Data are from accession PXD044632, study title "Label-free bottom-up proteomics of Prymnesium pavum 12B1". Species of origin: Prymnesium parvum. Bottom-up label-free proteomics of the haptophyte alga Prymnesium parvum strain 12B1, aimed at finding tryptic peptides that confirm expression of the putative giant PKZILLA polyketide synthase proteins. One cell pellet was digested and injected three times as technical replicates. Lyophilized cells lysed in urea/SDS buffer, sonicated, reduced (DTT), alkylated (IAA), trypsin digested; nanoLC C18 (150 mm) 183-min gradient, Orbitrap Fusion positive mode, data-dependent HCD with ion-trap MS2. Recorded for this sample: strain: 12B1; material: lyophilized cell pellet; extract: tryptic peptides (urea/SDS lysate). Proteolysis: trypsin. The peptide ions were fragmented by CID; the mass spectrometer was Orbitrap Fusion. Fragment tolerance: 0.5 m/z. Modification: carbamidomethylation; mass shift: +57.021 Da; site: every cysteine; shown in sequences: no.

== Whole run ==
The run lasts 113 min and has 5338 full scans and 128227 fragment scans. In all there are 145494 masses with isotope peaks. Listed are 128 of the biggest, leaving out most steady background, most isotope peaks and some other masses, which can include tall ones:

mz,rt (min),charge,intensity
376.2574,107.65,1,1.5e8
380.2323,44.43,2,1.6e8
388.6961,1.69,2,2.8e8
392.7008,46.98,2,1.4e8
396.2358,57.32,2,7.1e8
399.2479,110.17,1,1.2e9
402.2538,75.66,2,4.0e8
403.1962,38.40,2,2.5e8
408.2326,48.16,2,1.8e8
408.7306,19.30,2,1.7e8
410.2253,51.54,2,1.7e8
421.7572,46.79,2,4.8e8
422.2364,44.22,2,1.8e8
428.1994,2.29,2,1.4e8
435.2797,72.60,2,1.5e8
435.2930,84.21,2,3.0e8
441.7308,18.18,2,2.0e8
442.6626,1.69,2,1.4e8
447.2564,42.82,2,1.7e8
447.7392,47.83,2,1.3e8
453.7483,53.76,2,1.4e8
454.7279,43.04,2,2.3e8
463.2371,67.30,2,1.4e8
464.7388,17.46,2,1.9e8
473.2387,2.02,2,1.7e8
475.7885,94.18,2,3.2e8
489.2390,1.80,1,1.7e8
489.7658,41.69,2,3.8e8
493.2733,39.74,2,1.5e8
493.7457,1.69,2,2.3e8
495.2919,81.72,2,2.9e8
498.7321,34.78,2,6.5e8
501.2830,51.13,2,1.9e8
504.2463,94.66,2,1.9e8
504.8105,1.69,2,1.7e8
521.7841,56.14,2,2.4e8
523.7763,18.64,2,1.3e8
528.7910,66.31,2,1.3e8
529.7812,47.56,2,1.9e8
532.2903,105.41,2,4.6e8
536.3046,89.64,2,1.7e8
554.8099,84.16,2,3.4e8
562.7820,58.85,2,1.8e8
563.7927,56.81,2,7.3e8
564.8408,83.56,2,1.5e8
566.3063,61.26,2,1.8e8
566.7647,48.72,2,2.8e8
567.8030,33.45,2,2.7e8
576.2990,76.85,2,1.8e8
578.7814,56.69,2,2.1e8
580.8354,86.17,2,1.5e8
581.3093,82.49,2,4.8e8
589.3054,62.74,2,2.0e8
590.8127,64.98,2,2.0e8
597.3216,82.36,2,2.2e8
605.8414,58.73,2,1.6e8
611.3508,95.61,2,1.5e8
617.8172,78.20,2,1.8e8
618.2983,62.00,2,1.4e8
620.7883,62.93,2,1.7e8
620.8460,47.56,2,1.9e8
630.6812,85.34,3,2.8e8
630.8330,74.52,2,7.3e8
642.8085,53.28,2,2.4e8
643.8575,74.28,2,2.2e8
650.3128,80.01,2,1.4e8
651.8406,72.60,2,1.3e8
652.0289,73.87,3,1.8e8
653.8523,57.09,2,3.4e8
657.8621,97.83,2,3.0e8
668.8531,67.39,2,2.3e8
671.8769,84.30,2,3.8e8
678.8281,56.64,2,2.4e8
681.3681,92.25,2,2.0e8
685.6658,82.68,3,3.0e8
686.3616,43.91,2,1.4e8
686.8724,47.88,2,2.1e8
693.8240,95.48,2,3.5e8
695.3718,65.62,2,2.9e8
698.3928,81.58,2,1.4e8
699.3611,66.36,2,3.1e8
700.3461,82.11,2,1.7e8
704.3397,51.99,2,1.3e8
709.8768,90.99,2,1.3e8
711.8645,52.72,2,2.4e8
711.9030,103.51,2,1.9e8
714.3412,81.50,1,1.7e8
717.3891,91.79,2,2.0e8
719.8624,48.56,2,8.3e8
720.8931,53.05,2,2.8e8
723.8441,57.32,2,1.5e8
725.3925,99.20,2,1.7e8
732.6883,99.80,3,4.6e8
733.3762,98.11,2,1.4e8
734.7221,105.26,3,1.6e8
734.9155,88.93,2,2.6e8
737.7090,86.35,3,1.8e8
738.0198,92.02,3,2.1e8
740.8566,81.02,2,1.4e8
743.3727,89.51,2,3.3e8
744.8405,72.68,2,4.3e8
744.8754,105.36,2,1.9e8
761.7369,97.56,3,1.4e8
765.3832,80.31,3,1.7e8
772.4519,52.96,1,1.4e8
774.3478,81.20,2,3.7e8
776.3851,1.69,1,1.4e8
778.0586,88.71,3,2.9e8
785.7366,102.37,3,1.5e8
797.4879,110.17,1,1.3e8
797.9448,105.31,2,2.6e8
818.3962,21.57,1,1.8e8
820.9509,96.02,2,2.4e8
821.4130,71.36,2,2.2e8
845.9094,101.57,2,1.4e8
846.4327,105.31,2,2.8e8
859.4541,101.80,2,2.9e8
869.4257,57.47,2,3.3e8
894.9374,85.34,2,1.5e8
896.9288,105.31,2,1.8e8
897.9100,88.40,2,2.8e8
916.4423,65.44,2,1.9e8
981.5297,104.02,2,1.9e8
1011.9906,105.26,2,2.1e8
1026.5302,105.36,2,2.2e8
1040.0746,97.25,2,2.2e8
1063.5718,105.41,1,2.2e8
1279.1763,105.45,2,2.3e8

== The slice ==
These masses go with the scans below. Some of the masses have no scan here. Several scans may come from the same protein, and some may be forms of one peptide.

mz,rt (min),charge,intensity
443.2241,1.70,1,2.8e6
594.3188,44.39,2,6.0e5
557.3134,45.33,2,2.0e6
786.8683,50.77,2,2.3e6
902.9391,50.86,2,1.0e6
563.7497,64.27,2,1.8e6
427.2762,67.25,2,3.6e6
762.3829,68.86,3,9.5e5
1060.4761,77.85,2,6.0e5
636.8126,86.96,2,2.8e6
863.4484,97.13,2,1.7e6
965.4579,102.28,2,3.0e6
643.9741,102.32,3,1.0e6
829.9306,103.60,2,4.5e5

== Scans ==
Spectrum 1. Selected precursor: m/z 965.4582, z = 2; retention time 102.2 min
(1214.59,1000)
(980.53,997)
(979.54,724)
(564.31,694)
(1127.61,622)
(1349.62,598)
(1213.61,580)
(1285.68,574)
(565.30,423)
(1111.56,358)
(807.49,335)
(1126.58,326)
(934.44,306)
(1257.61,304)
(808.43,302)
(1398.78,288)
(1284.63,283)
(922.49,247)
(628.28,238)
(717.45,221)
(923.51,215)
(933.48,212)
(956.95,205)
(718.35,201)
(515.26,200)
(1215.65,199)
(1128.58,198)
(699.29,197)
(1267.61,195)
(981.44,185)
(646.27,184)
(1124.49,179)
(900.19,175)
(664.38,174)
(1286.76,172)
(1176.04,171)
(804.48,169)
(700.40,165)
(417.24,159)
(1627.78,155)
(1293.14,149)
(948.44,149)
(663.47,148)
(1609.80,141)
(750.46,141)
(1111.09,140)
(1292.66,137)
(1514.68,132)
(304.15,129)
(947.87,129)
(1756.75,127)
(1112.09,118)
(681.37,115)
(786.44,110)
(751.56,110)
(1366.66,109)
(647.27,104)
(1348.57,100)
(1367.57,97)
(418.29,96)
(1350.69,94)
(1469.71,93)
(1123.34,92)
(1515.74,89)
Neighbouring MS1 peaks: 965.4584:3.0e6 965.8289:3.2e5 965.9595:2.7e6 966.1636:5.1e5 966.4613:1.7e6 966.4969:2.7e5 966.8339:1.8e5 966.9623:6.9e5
Matched peaks: 304.15 = y2 +ER, 417.24 = y3 +I, 564.31 = y4 +F, 663.47 = y5 +V, 750.46 = y6 +S, 807.49 = y7 +G, 922.49 = y8 +D, 979.54 = y9 +G, 1126.58 = y10 +F, 1213.61 = y11 +S, 1284.63 = y12 +A, 646.27 = b7, 717.45 = b8 +A, 804.48 = b9 +S, 1267.61 = b14, 1366.66 = b15 +V, 515.26 = b6-H2O, 628.28 = b7-H2O, 786.44 = b9-H2O, 933.48 = b10-H2O, 1348.57 = b15-H2O, 699.29 = b8-H2O or y13^2, 1367.57 = b15 isotope
Peptide: SASSEALASFGDGSVFIER
Est. probability: 99%
Competing matches: none
Protein: pyruvate carboxylase (AB1Y20_022075, A0AB34JG84)

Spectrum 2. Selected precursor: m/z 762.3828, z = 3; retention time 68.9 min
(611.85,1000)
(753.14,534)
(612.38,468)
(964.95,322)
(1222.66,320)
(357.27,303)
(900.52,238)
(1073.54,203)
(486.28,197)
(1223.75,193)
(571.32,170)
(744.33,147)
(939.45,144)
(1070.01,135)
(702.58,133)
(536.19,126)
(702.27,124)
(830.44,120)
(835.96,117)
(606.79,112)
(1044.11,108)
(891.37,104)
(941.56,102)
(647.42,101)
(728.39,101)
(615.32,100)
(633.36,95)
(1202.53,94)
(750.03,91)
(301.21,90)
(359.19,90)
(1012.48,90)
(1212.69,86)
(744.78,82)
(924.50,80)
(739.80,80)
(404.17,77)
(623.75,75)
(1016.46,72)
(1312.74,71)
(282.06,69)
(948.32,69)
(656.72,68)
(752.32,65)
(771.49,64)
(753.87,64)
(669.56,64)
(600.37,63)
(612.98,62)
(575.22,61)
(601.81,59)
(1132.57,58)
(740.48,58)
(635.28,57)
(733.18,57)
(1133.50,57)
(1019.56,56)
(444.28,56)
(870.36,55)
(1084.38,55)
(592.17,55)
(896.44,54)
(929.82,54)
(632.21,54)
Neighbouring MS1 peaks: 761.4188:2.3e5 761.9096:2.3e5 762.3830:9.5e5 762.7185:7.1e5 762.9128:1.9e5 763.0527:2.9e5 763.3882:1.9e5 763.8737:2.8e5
Matched peaks: 357.27 = y3 +PLK, 486.28 = y4 +E, 615.32 = y5 +E, 702.27 = y6 +S, 830.44 = y7 +Q, 1016.46 = y9 +GE, 1073.54 = y10 +G, 1202.53 = y11 +E, 601.81 = y11^2, 1044.11 = y20^2, 1012.48 = b10, 1212.69 = b12 +AE, 606.79 = b12^2, 635.28 = b13^2 +G, 728.39 = b15^2 +GE, 835.96 = b17^2 +QS, 900.52 = b18^2 +E, 964.95 = b19^2 +E, 1070.01 = b21^2 +PL, 941.56 = y8-H2O, 891.37 = b18-H2O^2
Peptide: VVDITGKDAIAEGGEQSEEPLK
Est. probability: 99%
Competing matches: none
Protein: UDP-galactopyranose mutase C-terminal domain-containing protein (AB1Y20_004408, A0AB34IYR0)

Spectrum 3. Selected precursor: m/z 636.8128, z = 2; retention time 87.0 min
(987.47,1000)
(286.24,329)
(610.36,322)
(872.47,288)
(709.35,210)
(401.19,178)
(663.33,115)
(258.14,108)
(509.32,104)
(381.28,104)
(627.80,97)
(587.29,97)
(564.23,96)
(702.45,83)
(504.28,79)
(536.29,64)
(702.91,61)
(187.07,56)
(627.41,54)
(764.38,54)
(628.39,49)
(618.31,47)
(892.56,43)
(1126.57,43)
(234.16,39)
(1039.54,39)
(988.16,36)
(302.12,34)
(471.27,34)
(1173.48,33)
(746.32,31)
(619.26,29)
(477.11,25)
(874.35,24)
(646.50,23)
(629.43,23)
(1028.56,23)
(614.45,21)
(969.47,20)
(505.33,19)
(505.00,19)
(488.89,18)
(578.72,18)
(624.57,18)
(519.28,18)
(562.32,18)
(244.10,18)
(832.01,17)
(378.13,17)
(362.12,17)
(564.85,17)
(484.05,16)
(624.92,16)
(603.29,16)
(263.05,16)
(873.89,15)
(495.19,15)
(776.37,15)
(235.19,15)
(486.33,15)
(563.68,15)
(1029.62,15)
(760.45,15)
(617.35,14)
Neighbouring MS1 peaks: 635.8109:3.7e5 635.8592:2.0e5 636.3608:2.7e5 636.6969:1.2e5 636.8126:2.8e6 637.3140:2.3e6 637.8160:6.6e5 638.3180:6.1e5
Matched peaks: 234.16 = y2 +SK, 381.28 = y3 +F, 509.32 = y4 +Q, 610.36 = y5 +T, 709.35 = y6 +V, 872.47 = y7 +Y, 987.47 = y8 +D, 1173.48 = y9 +W, 587.29 = y9^2, 286.24 = b2 +VW, 401.19 = b3 +D, 564.23 = b4 +Y, 663.33 = b5 +V, 764.38 = b6 +T, 892.56 = b7 +Q, 1039.54 = b8 +F, 1126.57 = b9 +S, 969.47 = y8-H2O, 746.32 = b6-H2O, 874.35 = b7-H2O, 258.14 = a2, 536.29 = a4, 627.80 = prec-H2O^2
Peptide: VWDYVTQFSK
Est. probability: 99%
Competing matches: none
Protein: UDP-galactopyranose mutase C-terminal domain-containing protein (AB1Y20_004408, A0AB34IYR0)

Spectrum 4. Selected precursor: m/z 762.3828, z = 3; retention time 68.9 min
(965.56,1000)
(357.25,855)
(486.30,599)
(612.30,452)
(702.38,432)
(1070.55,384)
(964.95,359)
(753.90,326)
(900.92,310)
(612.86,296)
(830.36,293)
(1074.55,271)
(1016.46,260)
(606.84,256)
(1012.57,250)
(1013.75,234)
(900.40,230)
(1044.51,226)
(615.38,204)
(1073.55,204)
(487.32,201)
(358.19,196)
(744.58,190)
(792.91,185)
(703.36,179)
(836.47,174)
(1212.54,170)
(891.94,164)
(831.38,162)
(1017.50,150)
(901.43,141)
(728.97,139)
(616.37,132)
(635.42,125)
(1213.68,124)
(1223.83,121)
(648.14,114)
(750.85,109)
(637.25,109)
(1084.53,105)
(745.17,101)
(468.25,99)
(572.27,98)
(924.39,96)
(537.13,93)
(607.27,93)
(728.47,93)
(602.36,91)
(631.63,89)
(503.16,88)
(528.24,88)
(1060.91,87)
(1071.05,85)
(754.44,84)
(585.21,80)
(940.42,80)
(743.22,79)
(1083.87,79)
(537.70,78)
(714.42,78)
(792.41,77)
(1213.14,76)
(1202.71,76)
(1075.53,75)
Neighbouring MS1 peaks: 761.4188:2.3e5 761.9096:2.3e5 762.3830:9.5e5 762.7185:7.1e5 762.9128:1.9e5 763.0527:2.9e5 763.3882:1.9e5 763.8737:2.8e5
The same precursor as scan 2 and at about the same time. Shared peaks include that scan's y3, y4, y5, y6, y7, y9, y10 and y11.
Matched peaks: 357.25 = y3 +PLK, 486.30 = y4 +E, 615.38 = y5 +E, 702.38 = y6 +S, 830.36 = y7 +Q, 1016.46 = y9 +GE, 1073.55 = y10 +G, 1202.71 = y11 +E, 637.25 = y12^2 +A, 528.24 = b5, 585.21 = b6 +G, 1012.57 = b10, 606.84 = b12^2 +AE, 635.42 = b13^2 +G, 728.47 = b15^2 +GE, 792.41 = b16^2 +Q, 900.92 = b18^2 +SE, 964.95 = b19^2 +E, 468.25 = y4-H2O, 358.19 = y3 isotope, 487.32 = y4 isotope, 703.36 = y6 isotope, 831.38 = y7 isotope, 1017.50 = y9 isotope
Peptide: VVDITGKDAIAEGGEQSEEPLK
Est. probability: 99%
Competing matches: none
Protein: UDP-galactopyranose mutase C-terminal domain-containing protein (AB1Y20_004408, A0AB34IYR0)

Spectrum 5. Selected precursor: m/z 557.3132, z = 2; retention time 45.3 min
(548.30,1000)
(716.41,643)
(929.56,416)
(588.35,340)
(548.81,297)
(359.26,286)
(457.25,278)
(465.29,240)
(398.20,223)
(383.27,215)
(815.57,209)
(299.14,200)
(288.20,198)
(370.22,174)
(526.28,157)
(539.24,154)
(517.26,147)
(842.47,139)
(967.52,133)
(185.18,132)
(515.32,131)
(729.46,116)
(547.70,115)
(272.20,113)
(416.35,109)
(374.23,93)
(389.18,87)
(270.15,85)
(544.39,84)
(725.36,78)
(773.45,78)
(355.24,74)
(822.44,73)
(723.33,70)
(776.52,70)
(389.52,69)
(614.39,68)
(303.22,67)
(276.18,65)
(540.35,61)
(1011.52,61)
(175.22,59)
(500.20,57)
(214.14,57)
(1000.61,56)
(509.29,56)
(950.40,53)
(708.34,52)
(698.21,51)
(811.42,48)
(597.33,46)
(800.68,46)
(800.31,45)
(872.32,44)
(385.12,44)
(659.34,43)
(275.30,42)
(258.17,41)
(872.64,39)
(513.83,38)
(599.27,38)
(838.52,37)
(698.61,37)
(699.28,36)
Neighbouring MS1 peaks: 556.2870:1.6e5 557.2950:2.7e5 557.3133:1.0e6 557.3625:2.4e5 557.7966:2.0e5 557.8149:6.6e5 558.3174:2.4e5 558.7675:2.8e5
Matched peaks: 276.18 = y2 +EK, 389.18 = y3 +L, 517.26 = y4 +Q, 588.35 = y5 +A, 716.41 = y6 +Q, 815.57 = y7 +V, 929.56 = y8 +N, 465.29 = y8^2, 1000.61 = y9 +A, 185.18 = b2 +LA, 299.14 = b3 +N, 398.20 = b4 +V, 526.28 = b5 +Q, 597.33 = b6 +A, 725.36 = b7 +Q, 838.52 = b8 +L, 967.52 = b9 +E, 258.17 = y2-H2O, 500.20 = y4-NH3, 509.29 = b5-NH3, 708.34 = b7-NH3, 370.22 = a4, 548.30 = prec-H2O^2
Peptide: LANVQAQLEK
Est. probability: 99%
Competing matches: none
Protein: ATP-dependent RNA helicase (AB1Y20_017821, A0AB34JLN0)

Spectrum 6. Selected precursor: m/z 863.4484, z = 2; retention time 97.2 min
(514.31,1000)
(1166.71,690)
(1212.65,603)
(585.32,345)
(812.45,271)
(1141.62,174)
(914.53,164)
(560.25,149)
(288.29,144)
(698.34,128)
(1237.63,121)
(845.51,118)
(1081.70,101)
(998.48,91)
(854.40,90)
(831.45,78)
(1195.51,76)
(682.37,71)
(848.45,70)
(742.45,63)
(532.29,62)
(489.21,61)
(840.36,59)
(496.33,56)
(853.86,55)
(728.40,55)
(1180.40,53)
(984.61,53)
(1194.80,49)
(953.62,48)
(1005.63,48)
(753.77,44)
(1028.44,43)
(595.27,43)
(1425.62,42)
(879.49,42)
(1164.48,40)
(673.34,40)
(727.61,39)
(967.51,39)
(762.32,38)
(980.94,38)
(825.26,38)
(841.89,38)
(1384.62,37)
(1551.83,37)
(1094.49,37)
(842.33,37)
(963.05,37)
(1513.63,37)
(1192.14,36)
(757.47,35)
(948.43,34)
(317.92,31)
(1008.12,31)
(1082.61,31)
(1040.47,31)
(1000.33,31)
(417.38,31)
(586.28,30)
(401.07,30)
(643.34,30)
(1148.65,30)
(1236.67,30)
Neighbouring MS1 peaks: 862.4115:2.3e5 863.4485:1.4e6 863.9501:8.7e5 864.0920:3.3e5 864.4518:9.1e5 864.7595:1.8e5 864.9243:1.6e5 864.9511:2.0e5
Matched peaks: 288.29 = y2 +LR, 417.38 = y3 +E, 514.31 = y4 +P, 585.32 = y5 +A, 698.34 = y6 +L, 812.45 = y7 +N, 998.48 = y8 +W, 1166.71 = y10 +PA, 1237.63 = y11 +A, 1384.62 = y12 +M[Oxidation], 757.47 = y13^2 +E, 489.21 = b4, 560.25 = b5 +A, 728.40 = b7 +PA, 914.53 = b8 +W, 1028.44 = b9 +N, 1141.62 = b10 +L, 1212.65 = b11 +A, 1551.83 = b14 +PEL, 496.33 = y4-H2O, 1148.65 = y10-H2O, 1195.51 = b11-NH3, 532.29 = a5, 854.40 = prec-H2O^2, 586.28 = y5 isotope
Peptide: VIEM[Oxidation]APAWNLAPELR
Est. probability: 99%
Competing matches: none
Protein: pyruvate carboxylase (AB1Y20_022075, A0AB34JG84)

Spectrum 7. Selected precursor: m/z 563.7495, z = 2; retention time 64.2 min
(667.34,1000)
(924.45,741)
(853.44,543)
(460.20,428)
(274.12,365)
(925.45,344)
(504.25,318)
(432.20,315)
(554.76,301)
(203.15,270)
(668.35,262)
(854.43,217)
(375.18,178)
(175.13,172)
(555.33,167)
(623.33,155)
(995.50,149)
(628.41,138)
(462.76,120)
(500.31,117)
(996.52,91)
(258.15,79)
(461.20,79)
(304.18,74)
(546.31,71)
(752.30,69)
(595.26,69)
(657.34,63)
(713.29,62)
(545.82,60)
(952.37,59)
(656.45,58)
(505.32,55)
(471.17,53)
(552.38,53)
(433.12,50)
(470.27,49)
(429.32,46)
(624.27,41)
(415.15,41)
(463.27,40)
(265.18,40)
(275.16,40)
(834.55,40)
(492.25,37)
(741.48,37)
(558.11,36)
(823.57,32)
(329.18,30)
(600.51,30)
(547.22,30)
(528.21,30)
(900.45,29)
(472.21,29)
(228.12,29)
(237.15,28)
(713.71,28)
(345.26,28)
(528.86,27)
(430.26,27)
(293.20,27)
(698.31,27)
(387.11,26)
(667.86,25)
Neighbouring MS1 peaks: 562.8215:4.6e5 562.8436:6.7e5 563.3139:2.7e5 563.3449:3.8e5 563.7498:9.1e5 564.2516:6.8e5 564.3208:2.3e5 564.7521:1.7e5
Matched peaks: 304.18 = y2 +ER, 375.18 = y3 +A, 504.25 = y4 +E, 667.34 = y5 +Y, 853.44 = y6 +W, 924.45 = y7 +A, 462.76 = y7^2, 995.50 = y8 +A, 203.15 = b2 +MA, 274.12 = b3 +A, 460.20 = b4 +W, 623.33 = b5 +Y, 752.30 = b6 +E, 952.37 = b8 +AE, 595.26 = a5, 175.13 = y1 or a2, 554.76 = prec-H2O^2, 461.20 = b4 isotope, 505.32 = y4 isotope, 624.27 = b5 isotope, 854.43 = y6 isotope, 925.45 = y7 isotope, 996.52 = y8 isotope
Peptide: MAAWYEAER
Est. probability: 99%
Competing matches: none
Protein: UDP-galactopyranose mutase C-terminal domain-containing protein (AB1Y20_004408, A0AB34IYR0)

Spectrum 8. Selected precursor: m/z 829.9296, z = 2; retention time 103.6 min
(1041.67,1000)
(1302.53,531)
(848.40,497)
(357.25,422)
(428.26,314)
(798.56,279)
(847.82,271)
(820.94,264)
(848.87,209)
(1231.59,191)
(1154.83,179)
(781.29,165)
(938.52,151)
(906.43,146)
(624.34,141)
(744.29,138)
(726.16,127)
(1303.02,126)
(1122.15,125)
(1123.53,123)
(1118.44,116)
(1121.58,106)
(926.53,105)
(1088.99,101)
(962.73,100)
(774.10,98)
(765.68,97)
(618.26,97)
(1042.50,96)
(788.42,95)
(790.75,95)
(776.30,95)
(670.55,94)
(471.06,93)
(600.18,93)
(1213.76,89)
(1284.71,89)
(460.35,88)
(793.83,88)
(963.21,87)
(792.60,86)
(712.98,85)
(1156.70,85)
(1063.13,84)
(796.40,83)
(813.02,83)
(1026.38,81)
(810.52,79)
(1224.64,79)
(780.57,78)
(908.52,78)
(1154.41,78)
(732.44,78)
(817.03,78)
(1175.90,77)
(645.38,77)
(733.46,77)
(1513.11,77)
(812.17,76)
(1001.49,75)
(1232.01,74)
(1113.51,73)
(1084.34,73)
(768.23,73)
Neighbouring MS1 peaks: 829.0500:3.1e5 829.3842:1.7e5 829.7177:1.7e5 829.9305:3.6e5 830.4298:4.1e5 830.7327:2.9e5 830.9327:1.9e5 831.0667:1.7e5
Matched peaks: 357.25 = y3 +PLK, 428.26 = y4 +A, 670.55 = y6 +EL, 798.56 = y7 +Q, 926.53 = y8 +Q, 1041.67 = y9 +D, 1154.83 = y10 +I, 765.68 = y13^2 +FDL, 618.26 = b5, 1118.44 = b9, 1231.59 = b10 +L, 1302.53 = b11 +A, 780.57 = y7-H2O, 908.52 = y8-H2O, 600.18 = b5-H2O, 1284.71 = b11-H2O, 820.94 = prec-H2O^2, 1042.50 = y9 isotope
Peptide: EFDLIDQQELAPLK
Est. probability: 99%
Competing matches: none
Protein: Uncharacterized protein (AB1Y20_018660, A0AB34JQH6)

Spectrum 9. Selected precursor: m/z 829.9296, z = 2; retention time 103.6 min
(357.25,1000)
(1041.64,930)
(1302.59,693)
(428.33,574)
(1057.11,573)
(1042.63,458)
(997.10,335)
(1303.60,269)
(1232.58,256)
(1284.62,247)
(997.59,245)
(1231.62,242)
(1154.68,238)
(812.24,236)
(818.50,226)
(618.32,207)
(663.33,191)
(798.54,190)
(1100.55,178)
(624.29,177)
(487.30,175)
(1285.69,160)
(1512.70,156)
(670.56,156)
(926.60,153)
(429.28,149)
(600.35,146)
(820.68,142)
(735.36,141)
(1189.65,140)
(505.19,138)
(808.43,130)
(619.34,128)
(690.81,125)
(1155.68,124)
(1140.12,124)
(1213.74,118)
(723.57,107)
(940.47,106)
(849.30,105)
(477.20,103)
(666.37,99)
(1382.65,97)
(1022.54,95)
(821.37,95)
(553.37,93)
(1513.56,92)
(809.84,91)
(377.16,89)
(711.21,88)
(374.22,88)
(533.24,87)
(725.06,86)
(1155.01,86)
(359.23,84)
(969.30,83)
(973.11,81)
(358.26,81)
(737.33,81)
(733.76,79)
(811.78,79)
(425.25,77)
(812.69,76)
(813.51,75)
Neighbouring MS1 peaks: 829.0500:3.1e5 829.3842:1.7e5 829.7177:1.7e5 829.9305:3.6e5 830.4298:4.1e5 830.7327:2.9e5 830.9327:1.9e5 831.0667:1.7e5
Same precursor as scan 8 and at about the same time. The peaks in common include scan 8's b11, y3, y4, y6, y7, y8, y9 and y10.
Matched peaks: 357.25 = y3 +PLK, 428.33 = y4 +A, 670.56 = y6 +EL, 798.54 = y7 +Q, 926.60 = y8 +Q, 1041.64 = y9 +D, 1154.68 = y10 +I, 505.19 = b4, 618.32 = b5 +I, 1231.62 = b10, 1302.59 = b11 +A, 1512.70 = b13 +PL, 374.22 = b3-H2O, 487.30 = b4-H2O, 600.35 = b5-H2O, 1100.55 = b9-H2O, 1284.62 = b11-H2O, 477.20 = a4, 1382.65 = b12-NH3 or y12, 358.26 = y3 isotope, 429.28 = y4 isotope, 1042.63 = y9 isotope, 1285.69 = b11-H2O isotope, 1303.60 = b11 isotope, 1513.56 = b13 isotope
Peptide: EFDLIDQQELAPLK
Est. probability: 99%
Competing matches: none
Protein: Uncharacterized protein (AB1Y20_018660, A0AB34JQH6)

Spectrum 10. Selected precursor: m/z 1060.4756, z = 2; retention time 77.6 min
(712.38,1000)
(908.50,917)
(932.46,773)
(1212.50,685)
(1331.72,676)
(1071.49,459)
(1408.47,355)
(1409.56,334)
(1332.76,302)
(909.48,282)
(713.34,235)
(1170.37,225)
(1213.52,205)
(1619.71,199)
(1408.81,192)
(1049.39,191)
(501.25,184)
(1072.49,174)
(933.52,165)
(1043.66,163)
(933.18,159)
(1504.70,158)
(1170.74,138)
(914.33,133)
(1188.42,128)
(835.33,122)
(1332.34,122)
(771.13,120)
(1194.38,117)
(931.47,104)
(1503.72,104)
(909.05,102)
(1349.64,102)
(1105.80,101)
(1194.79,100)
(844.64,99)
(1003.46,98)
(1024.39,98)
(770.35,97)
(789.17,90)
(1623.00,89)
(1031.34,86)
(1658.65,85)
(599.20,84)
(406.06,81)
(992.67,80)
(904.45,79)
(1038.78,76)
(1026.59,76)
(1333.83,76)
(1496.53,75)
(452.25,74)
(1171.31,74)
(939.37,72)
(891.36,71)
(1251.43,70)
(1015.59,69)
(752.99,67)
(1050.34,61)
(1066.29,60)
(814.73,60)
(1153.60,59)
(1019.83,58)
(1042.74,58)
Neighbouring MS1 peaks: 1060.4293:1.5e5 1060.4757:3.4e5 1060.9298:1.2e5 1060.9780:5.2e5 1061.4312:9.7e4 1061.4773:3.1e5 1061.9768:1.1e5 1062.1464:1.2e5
Matched peaks: 501.25 = y4, 712.38 = y6 +PN, 908.50 = y8 +PV, 1071.49 = y9 +Y, 1331.72 = y11 +PY, 1503.72 = y13 +GD, 939.37 = y17^2, 1049.39 = b10, 1212.50 = b11 +Y, 1408.47 = b13 +PV, 1619.71 = b15 +PN, 891.36 = y8-NH3, 599.20 = b6-H2O, 1031.34 = b10-H2O, 713.34 = y6 isotope, 1050.34 = b10 isotope, 1072.49 = y9 isotope, 1213.52 = b11 isotope
Peptide: EISSAEGDPYYPVPNPDNR
Est. probability: 90%
Competing matches: none
Protein: UDP-galactopyranose mutase C-terminal domain-containing protein (AB1Y20_004408, A0AB34IYR0)

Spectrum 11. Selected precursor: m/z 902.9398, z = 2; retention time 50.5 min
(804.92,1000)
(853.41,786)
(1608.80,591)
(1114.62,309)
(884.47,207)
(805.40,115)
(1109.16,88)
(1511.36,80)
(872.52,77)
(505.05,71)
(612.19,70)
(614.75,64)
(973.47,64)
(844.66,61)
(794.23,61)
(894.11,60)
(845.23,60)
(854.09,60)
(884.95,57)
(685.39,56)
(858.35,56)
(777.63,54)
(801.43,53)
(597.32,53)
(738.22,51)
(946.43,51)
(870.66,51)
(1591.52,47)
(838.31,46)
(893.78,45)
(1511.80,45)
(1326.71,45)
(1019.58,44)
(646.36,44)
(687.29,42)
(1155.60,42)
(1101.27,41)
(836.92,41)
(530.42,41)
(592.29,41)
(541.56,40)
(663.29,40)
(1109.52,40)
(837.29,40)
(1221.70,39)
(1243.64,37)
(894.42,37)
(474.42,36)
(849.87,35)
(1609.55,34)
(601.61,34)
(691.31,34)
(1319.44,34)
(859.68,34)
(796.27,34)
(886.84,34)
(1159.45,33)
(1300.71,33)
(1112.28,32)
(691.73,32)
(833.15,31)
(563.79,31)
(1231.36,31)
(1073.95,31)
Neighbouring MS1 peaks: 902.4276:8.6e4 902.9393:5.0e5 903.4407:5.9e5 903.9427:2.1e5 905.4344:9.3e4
Matched peaks: 646.36 = y6, 946.43 = y9 +NGE, 1114.62 = y11 +PA, 1243.64 = y12 +E, 1300.71 = y13 +G, 1511.80 = y15 +PN, 1608.80 = y16 +P, 804.92 = y16^2, 853.41 = y17^2 +P, 691.31 = b7, 973.47 = b10 +PAN, 1159.45 = b12 +GE, 663.29 = a7
Peptide: VPPPNGEPANGEEAALSR
Est. probability: 99%
Competing matches: none
Protein: UDP-galactopyranose mutase C-terminal domain-containing protein (AB1Y20_004408, A0AB34IYR0)

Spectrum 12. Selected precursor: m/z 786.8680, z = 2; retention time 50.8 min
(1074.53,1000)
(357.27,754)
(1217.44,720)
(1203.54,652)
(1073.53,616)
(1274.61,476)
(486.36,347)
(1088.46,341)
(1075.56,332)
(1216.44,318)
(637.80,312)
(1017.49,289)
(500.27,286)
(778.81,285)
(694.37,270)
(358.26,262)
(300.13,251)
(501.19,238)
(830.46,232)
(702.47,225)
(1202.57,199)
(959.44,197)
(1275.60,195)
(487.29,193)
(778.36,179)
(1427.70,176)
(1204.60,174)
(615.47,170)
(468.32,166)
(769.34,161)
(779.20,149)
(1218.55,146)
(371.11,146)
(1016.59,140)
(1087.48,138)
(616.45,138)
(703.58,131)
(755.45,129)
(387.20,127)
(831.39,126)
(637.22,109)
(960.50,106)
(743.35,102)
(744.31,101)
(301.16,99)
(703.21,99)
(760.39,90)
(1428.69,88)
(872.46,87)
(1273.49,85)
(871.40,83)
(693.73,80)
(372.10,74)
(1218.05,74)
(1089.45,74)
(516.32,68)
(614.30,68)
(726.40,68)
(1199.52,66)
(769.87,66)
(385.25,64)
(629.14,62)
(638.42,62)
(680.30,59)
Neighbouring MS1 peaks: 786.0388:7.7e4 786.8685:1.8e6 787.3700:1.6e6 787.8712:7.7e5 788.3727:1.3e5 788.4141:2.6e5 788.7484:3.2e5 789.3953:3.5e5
Relative to scan 2, this peptide measures about 712.41 Da lighter. The peaks in common include scan 2's y3, y4, y5, y6, y7, y9, y10 and y11. Shifted by that mass: that scan's b10 to 300.13 (b3 here), b12 to 500.27 (b5 here).
Matched peaks: 357.27 = y3 +PLK, 486.36 = y4 +E, 615.47 = y5 +E, 702.47 = y6 +S, 830.46 = y7 +Q, 959.44 = y8 +E, 1016.59 = y9 +G, 1073.53 = y10 +G, 1202.57 = y11 +E, 1273.49 = y12 +A, 637.80 = y12^2, 693.73 = y13^2 +I, 300.13 = b3 +DAI, 371.11 = b4 +A, 500.27 = b5 +E, 614.30 = b7 +GG, 743.35 = b8 +E, 871.40 = b9 +Q, 1087.48 = b11 +SE, 1216.44 = b12 +E, 468.32 = y4-H2O, 726.40 = b8-NH3, 1199.52 = b12-NH3, 358.26 = y3 isotope, 831.39 = y7 isotope, 960.50 = y8 isotope
Peptide: DAIAEGGEQSEEPLK
Est. probability: 99%
Competing matches: none
Protein: UDP-galactopyranose mutase C-terminal domain-containing protein (AB1Y20_004408, A0AB34IYR0)

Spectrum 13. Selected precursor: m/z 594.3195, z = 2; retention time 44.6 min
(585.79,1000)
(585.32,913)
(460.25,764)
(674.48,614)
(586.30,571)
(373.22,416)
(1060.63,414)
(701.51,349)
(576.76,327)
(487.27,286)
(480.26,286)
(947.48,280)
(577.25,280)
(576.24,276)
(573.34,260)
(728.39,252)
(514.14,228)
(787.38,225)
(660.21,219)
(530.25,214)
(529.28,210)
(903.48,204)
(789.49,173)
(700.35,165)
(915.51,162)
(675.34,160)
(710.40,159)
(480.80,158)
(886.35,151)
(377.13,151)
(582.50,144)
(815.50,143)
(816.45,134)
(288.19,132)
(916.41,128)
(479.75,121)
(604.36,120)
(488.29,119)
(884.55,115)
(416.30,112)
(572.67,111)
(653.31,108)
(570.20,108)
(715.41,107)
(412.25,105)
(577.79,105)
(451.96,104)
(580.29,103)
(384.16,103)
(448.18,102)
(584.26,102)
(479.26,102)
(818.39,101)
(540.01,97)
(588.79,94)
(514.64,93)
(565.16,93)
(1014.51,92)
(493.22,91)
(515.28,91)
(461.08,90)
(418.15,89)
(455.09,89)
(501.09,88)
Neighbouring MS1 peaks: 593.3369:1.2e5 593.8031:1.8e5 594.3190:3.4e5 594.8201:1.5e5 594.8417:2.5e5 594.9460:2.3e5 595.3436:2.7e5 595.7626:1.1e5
Matched peaks: 373.22 = y3 +PTR, 460.25 = y4 +S, 573.34 = y5 +I, 674.48 = y6 +T, 787.38 = y7 +I, 915.51 = y9 +GA, 728.39 = b8, 815.50 = b9 +S, 384.16 = b5-NH3, 710.40 = b8-H2O, 585.79 = prec-H2O^2, 461.08 = y4 isotope, 675.34 = y6 isotope
Peptide: NGTGAITISPTR
Est. probability: 99%
Competing matches: none
Protein: ATP-dependent RNA helicase (AB1Y20_017821, A0AB34JLN0)

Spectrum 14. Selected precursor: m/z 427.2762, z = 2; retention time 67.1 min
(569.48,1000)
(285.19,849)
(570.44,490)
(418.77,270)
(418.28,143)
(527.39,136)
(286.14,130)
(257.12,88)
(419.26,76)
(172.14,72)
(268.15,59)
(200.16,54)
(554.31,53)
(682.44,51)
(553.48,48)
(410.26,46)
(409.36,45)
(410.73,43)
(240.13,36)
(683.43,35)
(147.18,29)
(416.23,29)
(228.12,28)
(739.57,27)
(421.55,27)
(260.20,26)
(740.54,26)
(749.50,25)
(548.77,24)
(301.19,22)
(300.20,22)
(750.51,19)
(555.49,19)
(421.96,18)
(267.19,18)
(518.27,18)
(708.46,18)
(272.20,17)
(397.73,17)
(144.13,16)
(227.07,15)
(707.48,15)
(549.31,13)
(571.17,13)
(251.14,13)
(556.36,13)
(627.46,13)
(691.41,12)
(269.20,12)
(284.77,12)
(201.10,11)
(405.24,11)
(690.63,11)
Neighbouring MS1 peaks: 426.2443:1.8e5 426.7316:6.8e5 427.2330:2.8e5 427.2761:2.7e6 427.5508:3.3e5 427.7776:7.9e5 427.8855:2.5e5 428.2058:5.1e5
Matched peaks: 147.18 = y1 +K, 260.20 = y2 +I, 569.48 = y5 +PVI, 739.57 = y7 +GL, 172.14 = b2 +NG, 285.19 = b3 +L, 268.15 = b3-NH3, 257.12 = a3, 418.28 = prec-H2O^2, 570.44 = y5 isotope
Peptide: NGLPVIIK
Est. probability: 99%
Competing matches: none
Protein: pyruvate carboxylase (AB1Y20_022075, A0AB34JG84)

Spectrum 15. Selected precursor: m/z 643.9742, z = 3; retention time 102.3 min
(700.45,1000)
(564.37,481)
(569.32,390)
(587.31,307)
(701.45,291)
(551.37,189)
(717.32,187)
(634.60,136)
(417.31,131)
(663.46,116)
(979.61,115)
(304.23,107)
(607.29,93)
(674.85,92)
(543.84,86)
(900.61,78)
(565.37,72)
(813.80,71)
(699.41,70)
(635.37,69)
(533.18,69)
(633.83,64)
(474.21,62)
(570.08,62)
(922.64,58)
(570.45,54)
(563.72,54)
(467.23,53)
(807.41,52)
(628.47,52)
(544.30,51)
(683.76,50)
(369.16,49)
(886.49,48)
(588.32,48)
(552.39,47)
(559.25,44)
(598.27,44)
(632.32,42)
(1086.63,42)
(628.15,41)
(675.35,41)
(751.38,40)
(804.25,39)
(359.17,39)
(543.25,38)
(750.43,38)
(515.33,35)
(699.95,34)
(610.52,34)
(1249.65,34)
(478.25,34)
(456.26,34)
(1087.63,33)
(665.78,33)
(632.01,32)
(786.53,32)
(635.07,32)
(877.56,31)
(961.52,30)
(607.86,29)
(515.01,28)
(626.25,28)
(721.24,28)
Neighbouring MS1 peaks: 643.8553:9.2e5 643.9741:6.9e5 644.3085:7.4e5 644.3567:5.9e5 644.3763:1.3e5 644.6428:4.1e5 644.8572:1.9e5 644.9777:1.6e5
Same neutral mass as scan 1, in a different charge state and at about the same time. The peaks in common include that scan's b8, y2, y3, y4, y5, y6, y7 and y9.
Matched peaks: 304.23 = y2 +ER, 417.31 = y3 +I, 564.37 = y4 +F, 663.46 = y5 +V, 750.43 = y6 +S, 807.41 = y7 +G, 979.61 = y9 +GD, 607.29 = y11^2 +SF, 886.49 = y17^2, 533.18 = b6, 717.32 = b8 +LA, 961.52 = y9-H2O, 515.33 = b6-H2O, 674.85 = b15-H2O^2, 634.60 = b14^2 or y12-NH3^2, 565.37 = y4 isotope
Peptide: SASSEALASFGDGSVFIER
Est. probability: 99%
Competing matches: none
Protein: pyruvate carboxylase (AB1Y20_022075, A0AB34JG84)

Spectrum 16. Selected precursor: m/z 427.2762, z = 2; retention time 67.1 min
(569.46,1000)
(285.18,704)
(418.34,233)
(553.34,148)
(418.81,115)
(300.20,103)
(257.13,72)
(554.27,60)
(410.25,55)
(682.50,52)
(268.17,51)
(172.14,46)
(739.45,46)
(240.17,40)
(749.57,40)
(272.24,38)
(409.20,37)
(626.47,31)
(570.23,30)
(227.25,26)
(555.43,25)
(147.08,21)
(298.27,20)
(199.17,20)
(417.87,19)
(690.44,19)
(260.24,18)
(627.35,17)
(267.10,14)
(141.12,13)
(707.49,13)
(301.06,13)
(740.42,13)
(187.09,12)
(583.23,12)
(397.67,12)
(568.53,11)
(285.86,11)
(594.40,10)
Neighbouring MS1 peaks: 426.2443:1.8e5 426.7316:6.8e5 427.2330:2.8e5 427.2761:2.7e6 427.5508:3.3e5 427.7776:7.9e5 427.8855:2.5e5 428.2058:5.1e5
The same precursor as scan 14 and at about the same time. The peaks in common include scan 14's b2, b3, y1, y2, y5 and y7.
Matched peaks: 147.08 = y1 +K, 260.24 = y2 +I, 569.46 = y5 +PVI, 682.50 = y6 +L, 739.45 = y7 +G, 172.14 = b2 +NG, 285.18 = b3 +L, 594.40 = b6 +PVI, 707.49 = b7 +I, 268.17 = b3-NH3, 257.13 = a3, 418.34 = prec-H2O^2, 740.42 = y7 isotope
Peptide: NGLPVIIK
Est. probability: 99%
Competing matches: none
Protein: pyruvate carboxylase (AB1Y20_022075, A0AB34JG84)

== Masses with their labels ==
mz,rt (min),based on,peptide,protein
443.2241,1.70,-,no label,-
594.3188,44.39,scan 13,NGTGAITISPTR,ATP-dependent RNA helicase (A0AB34JLN0)
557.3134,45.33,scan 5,LANVQAQLEK,ATP-dependent RNA helicase (A0AB34JLN0)
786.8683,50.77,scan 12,DAIAEGGEQSEEPLK,UDP-galactopyranose mutase C-terminal domain-containing protein (A0AB34IYR0)
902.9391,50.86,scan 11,VPPPNGEPANGEEAALSR,UDP-galactopyranose mutase C-terminal domain-containing protein (A0AB34IYR0)
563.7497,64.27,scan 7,MAAWYEAER,UDP-galactopyranose mutase C-terminal domain-containing protein (A0AB34IYR0)
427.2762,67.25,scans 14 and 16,NGLPVIIK,pyruvate carboxylase (A0AB34JG84)
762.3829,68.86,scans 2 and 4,VVDITGKDAIAEGGEQSEEPLK,UDP-galactopyranose mutase C-terminal domain-containing protein (A0AB34IYR0)
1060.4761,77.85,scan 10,EISSAEGDPYYPVPNPDNR,UDP-galactopyranose mutase C-terminal domain-containing protein (A0AB34IYR0)
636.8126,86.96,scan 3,VWDYVTQFSK,UDP-galactopyranose mutase C-terminal domain-containing protein (A0AB34IYR0)
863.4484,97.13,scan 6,VIEM[Oxidation]APAWNLAPELR,pyruvate carboxylase (A0AB34JG84)
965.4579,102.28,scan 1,SASSEALASFGDGSVFIER,pyruvate carboxylase (A0AB34JG84)
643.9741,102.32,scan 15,SASSEALASFGDGSVFIER,pyruvate carboxylase (A0AB34JG84)
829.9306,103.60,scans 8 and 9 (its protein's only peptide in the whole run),EFDLIDQQELAPLK,Uncharacterized protein (A0AB34JQH6) (rests on one peptide)

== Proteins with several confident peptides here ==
- Scans 1, 6, 14, 15 and 16: 3 peptides of pyruvate carboxylase (AB1Y20_022075, A0AB34JG84). These scans cover residues 221-228, 253-271 and 308-322 of its 1240 residues.
- Scans 2, 3, 4, 7, 10, 11 and 12: 6 peptides of UDP-galactopyranose mutase C-terminal domain-containing protein (AB1Y20_004408, A0AB34IYR0). These scans cover residues 25-46, 128-137, 182-208 and 383-401 of its 467 residues.
- Scans 5 and 13: 2 peptides of ATP-dependent RNA helicase (AB1Y20_017821, A0AB34JLN0). These scans cover residues 169-180 and 477-486 of its 589 residues.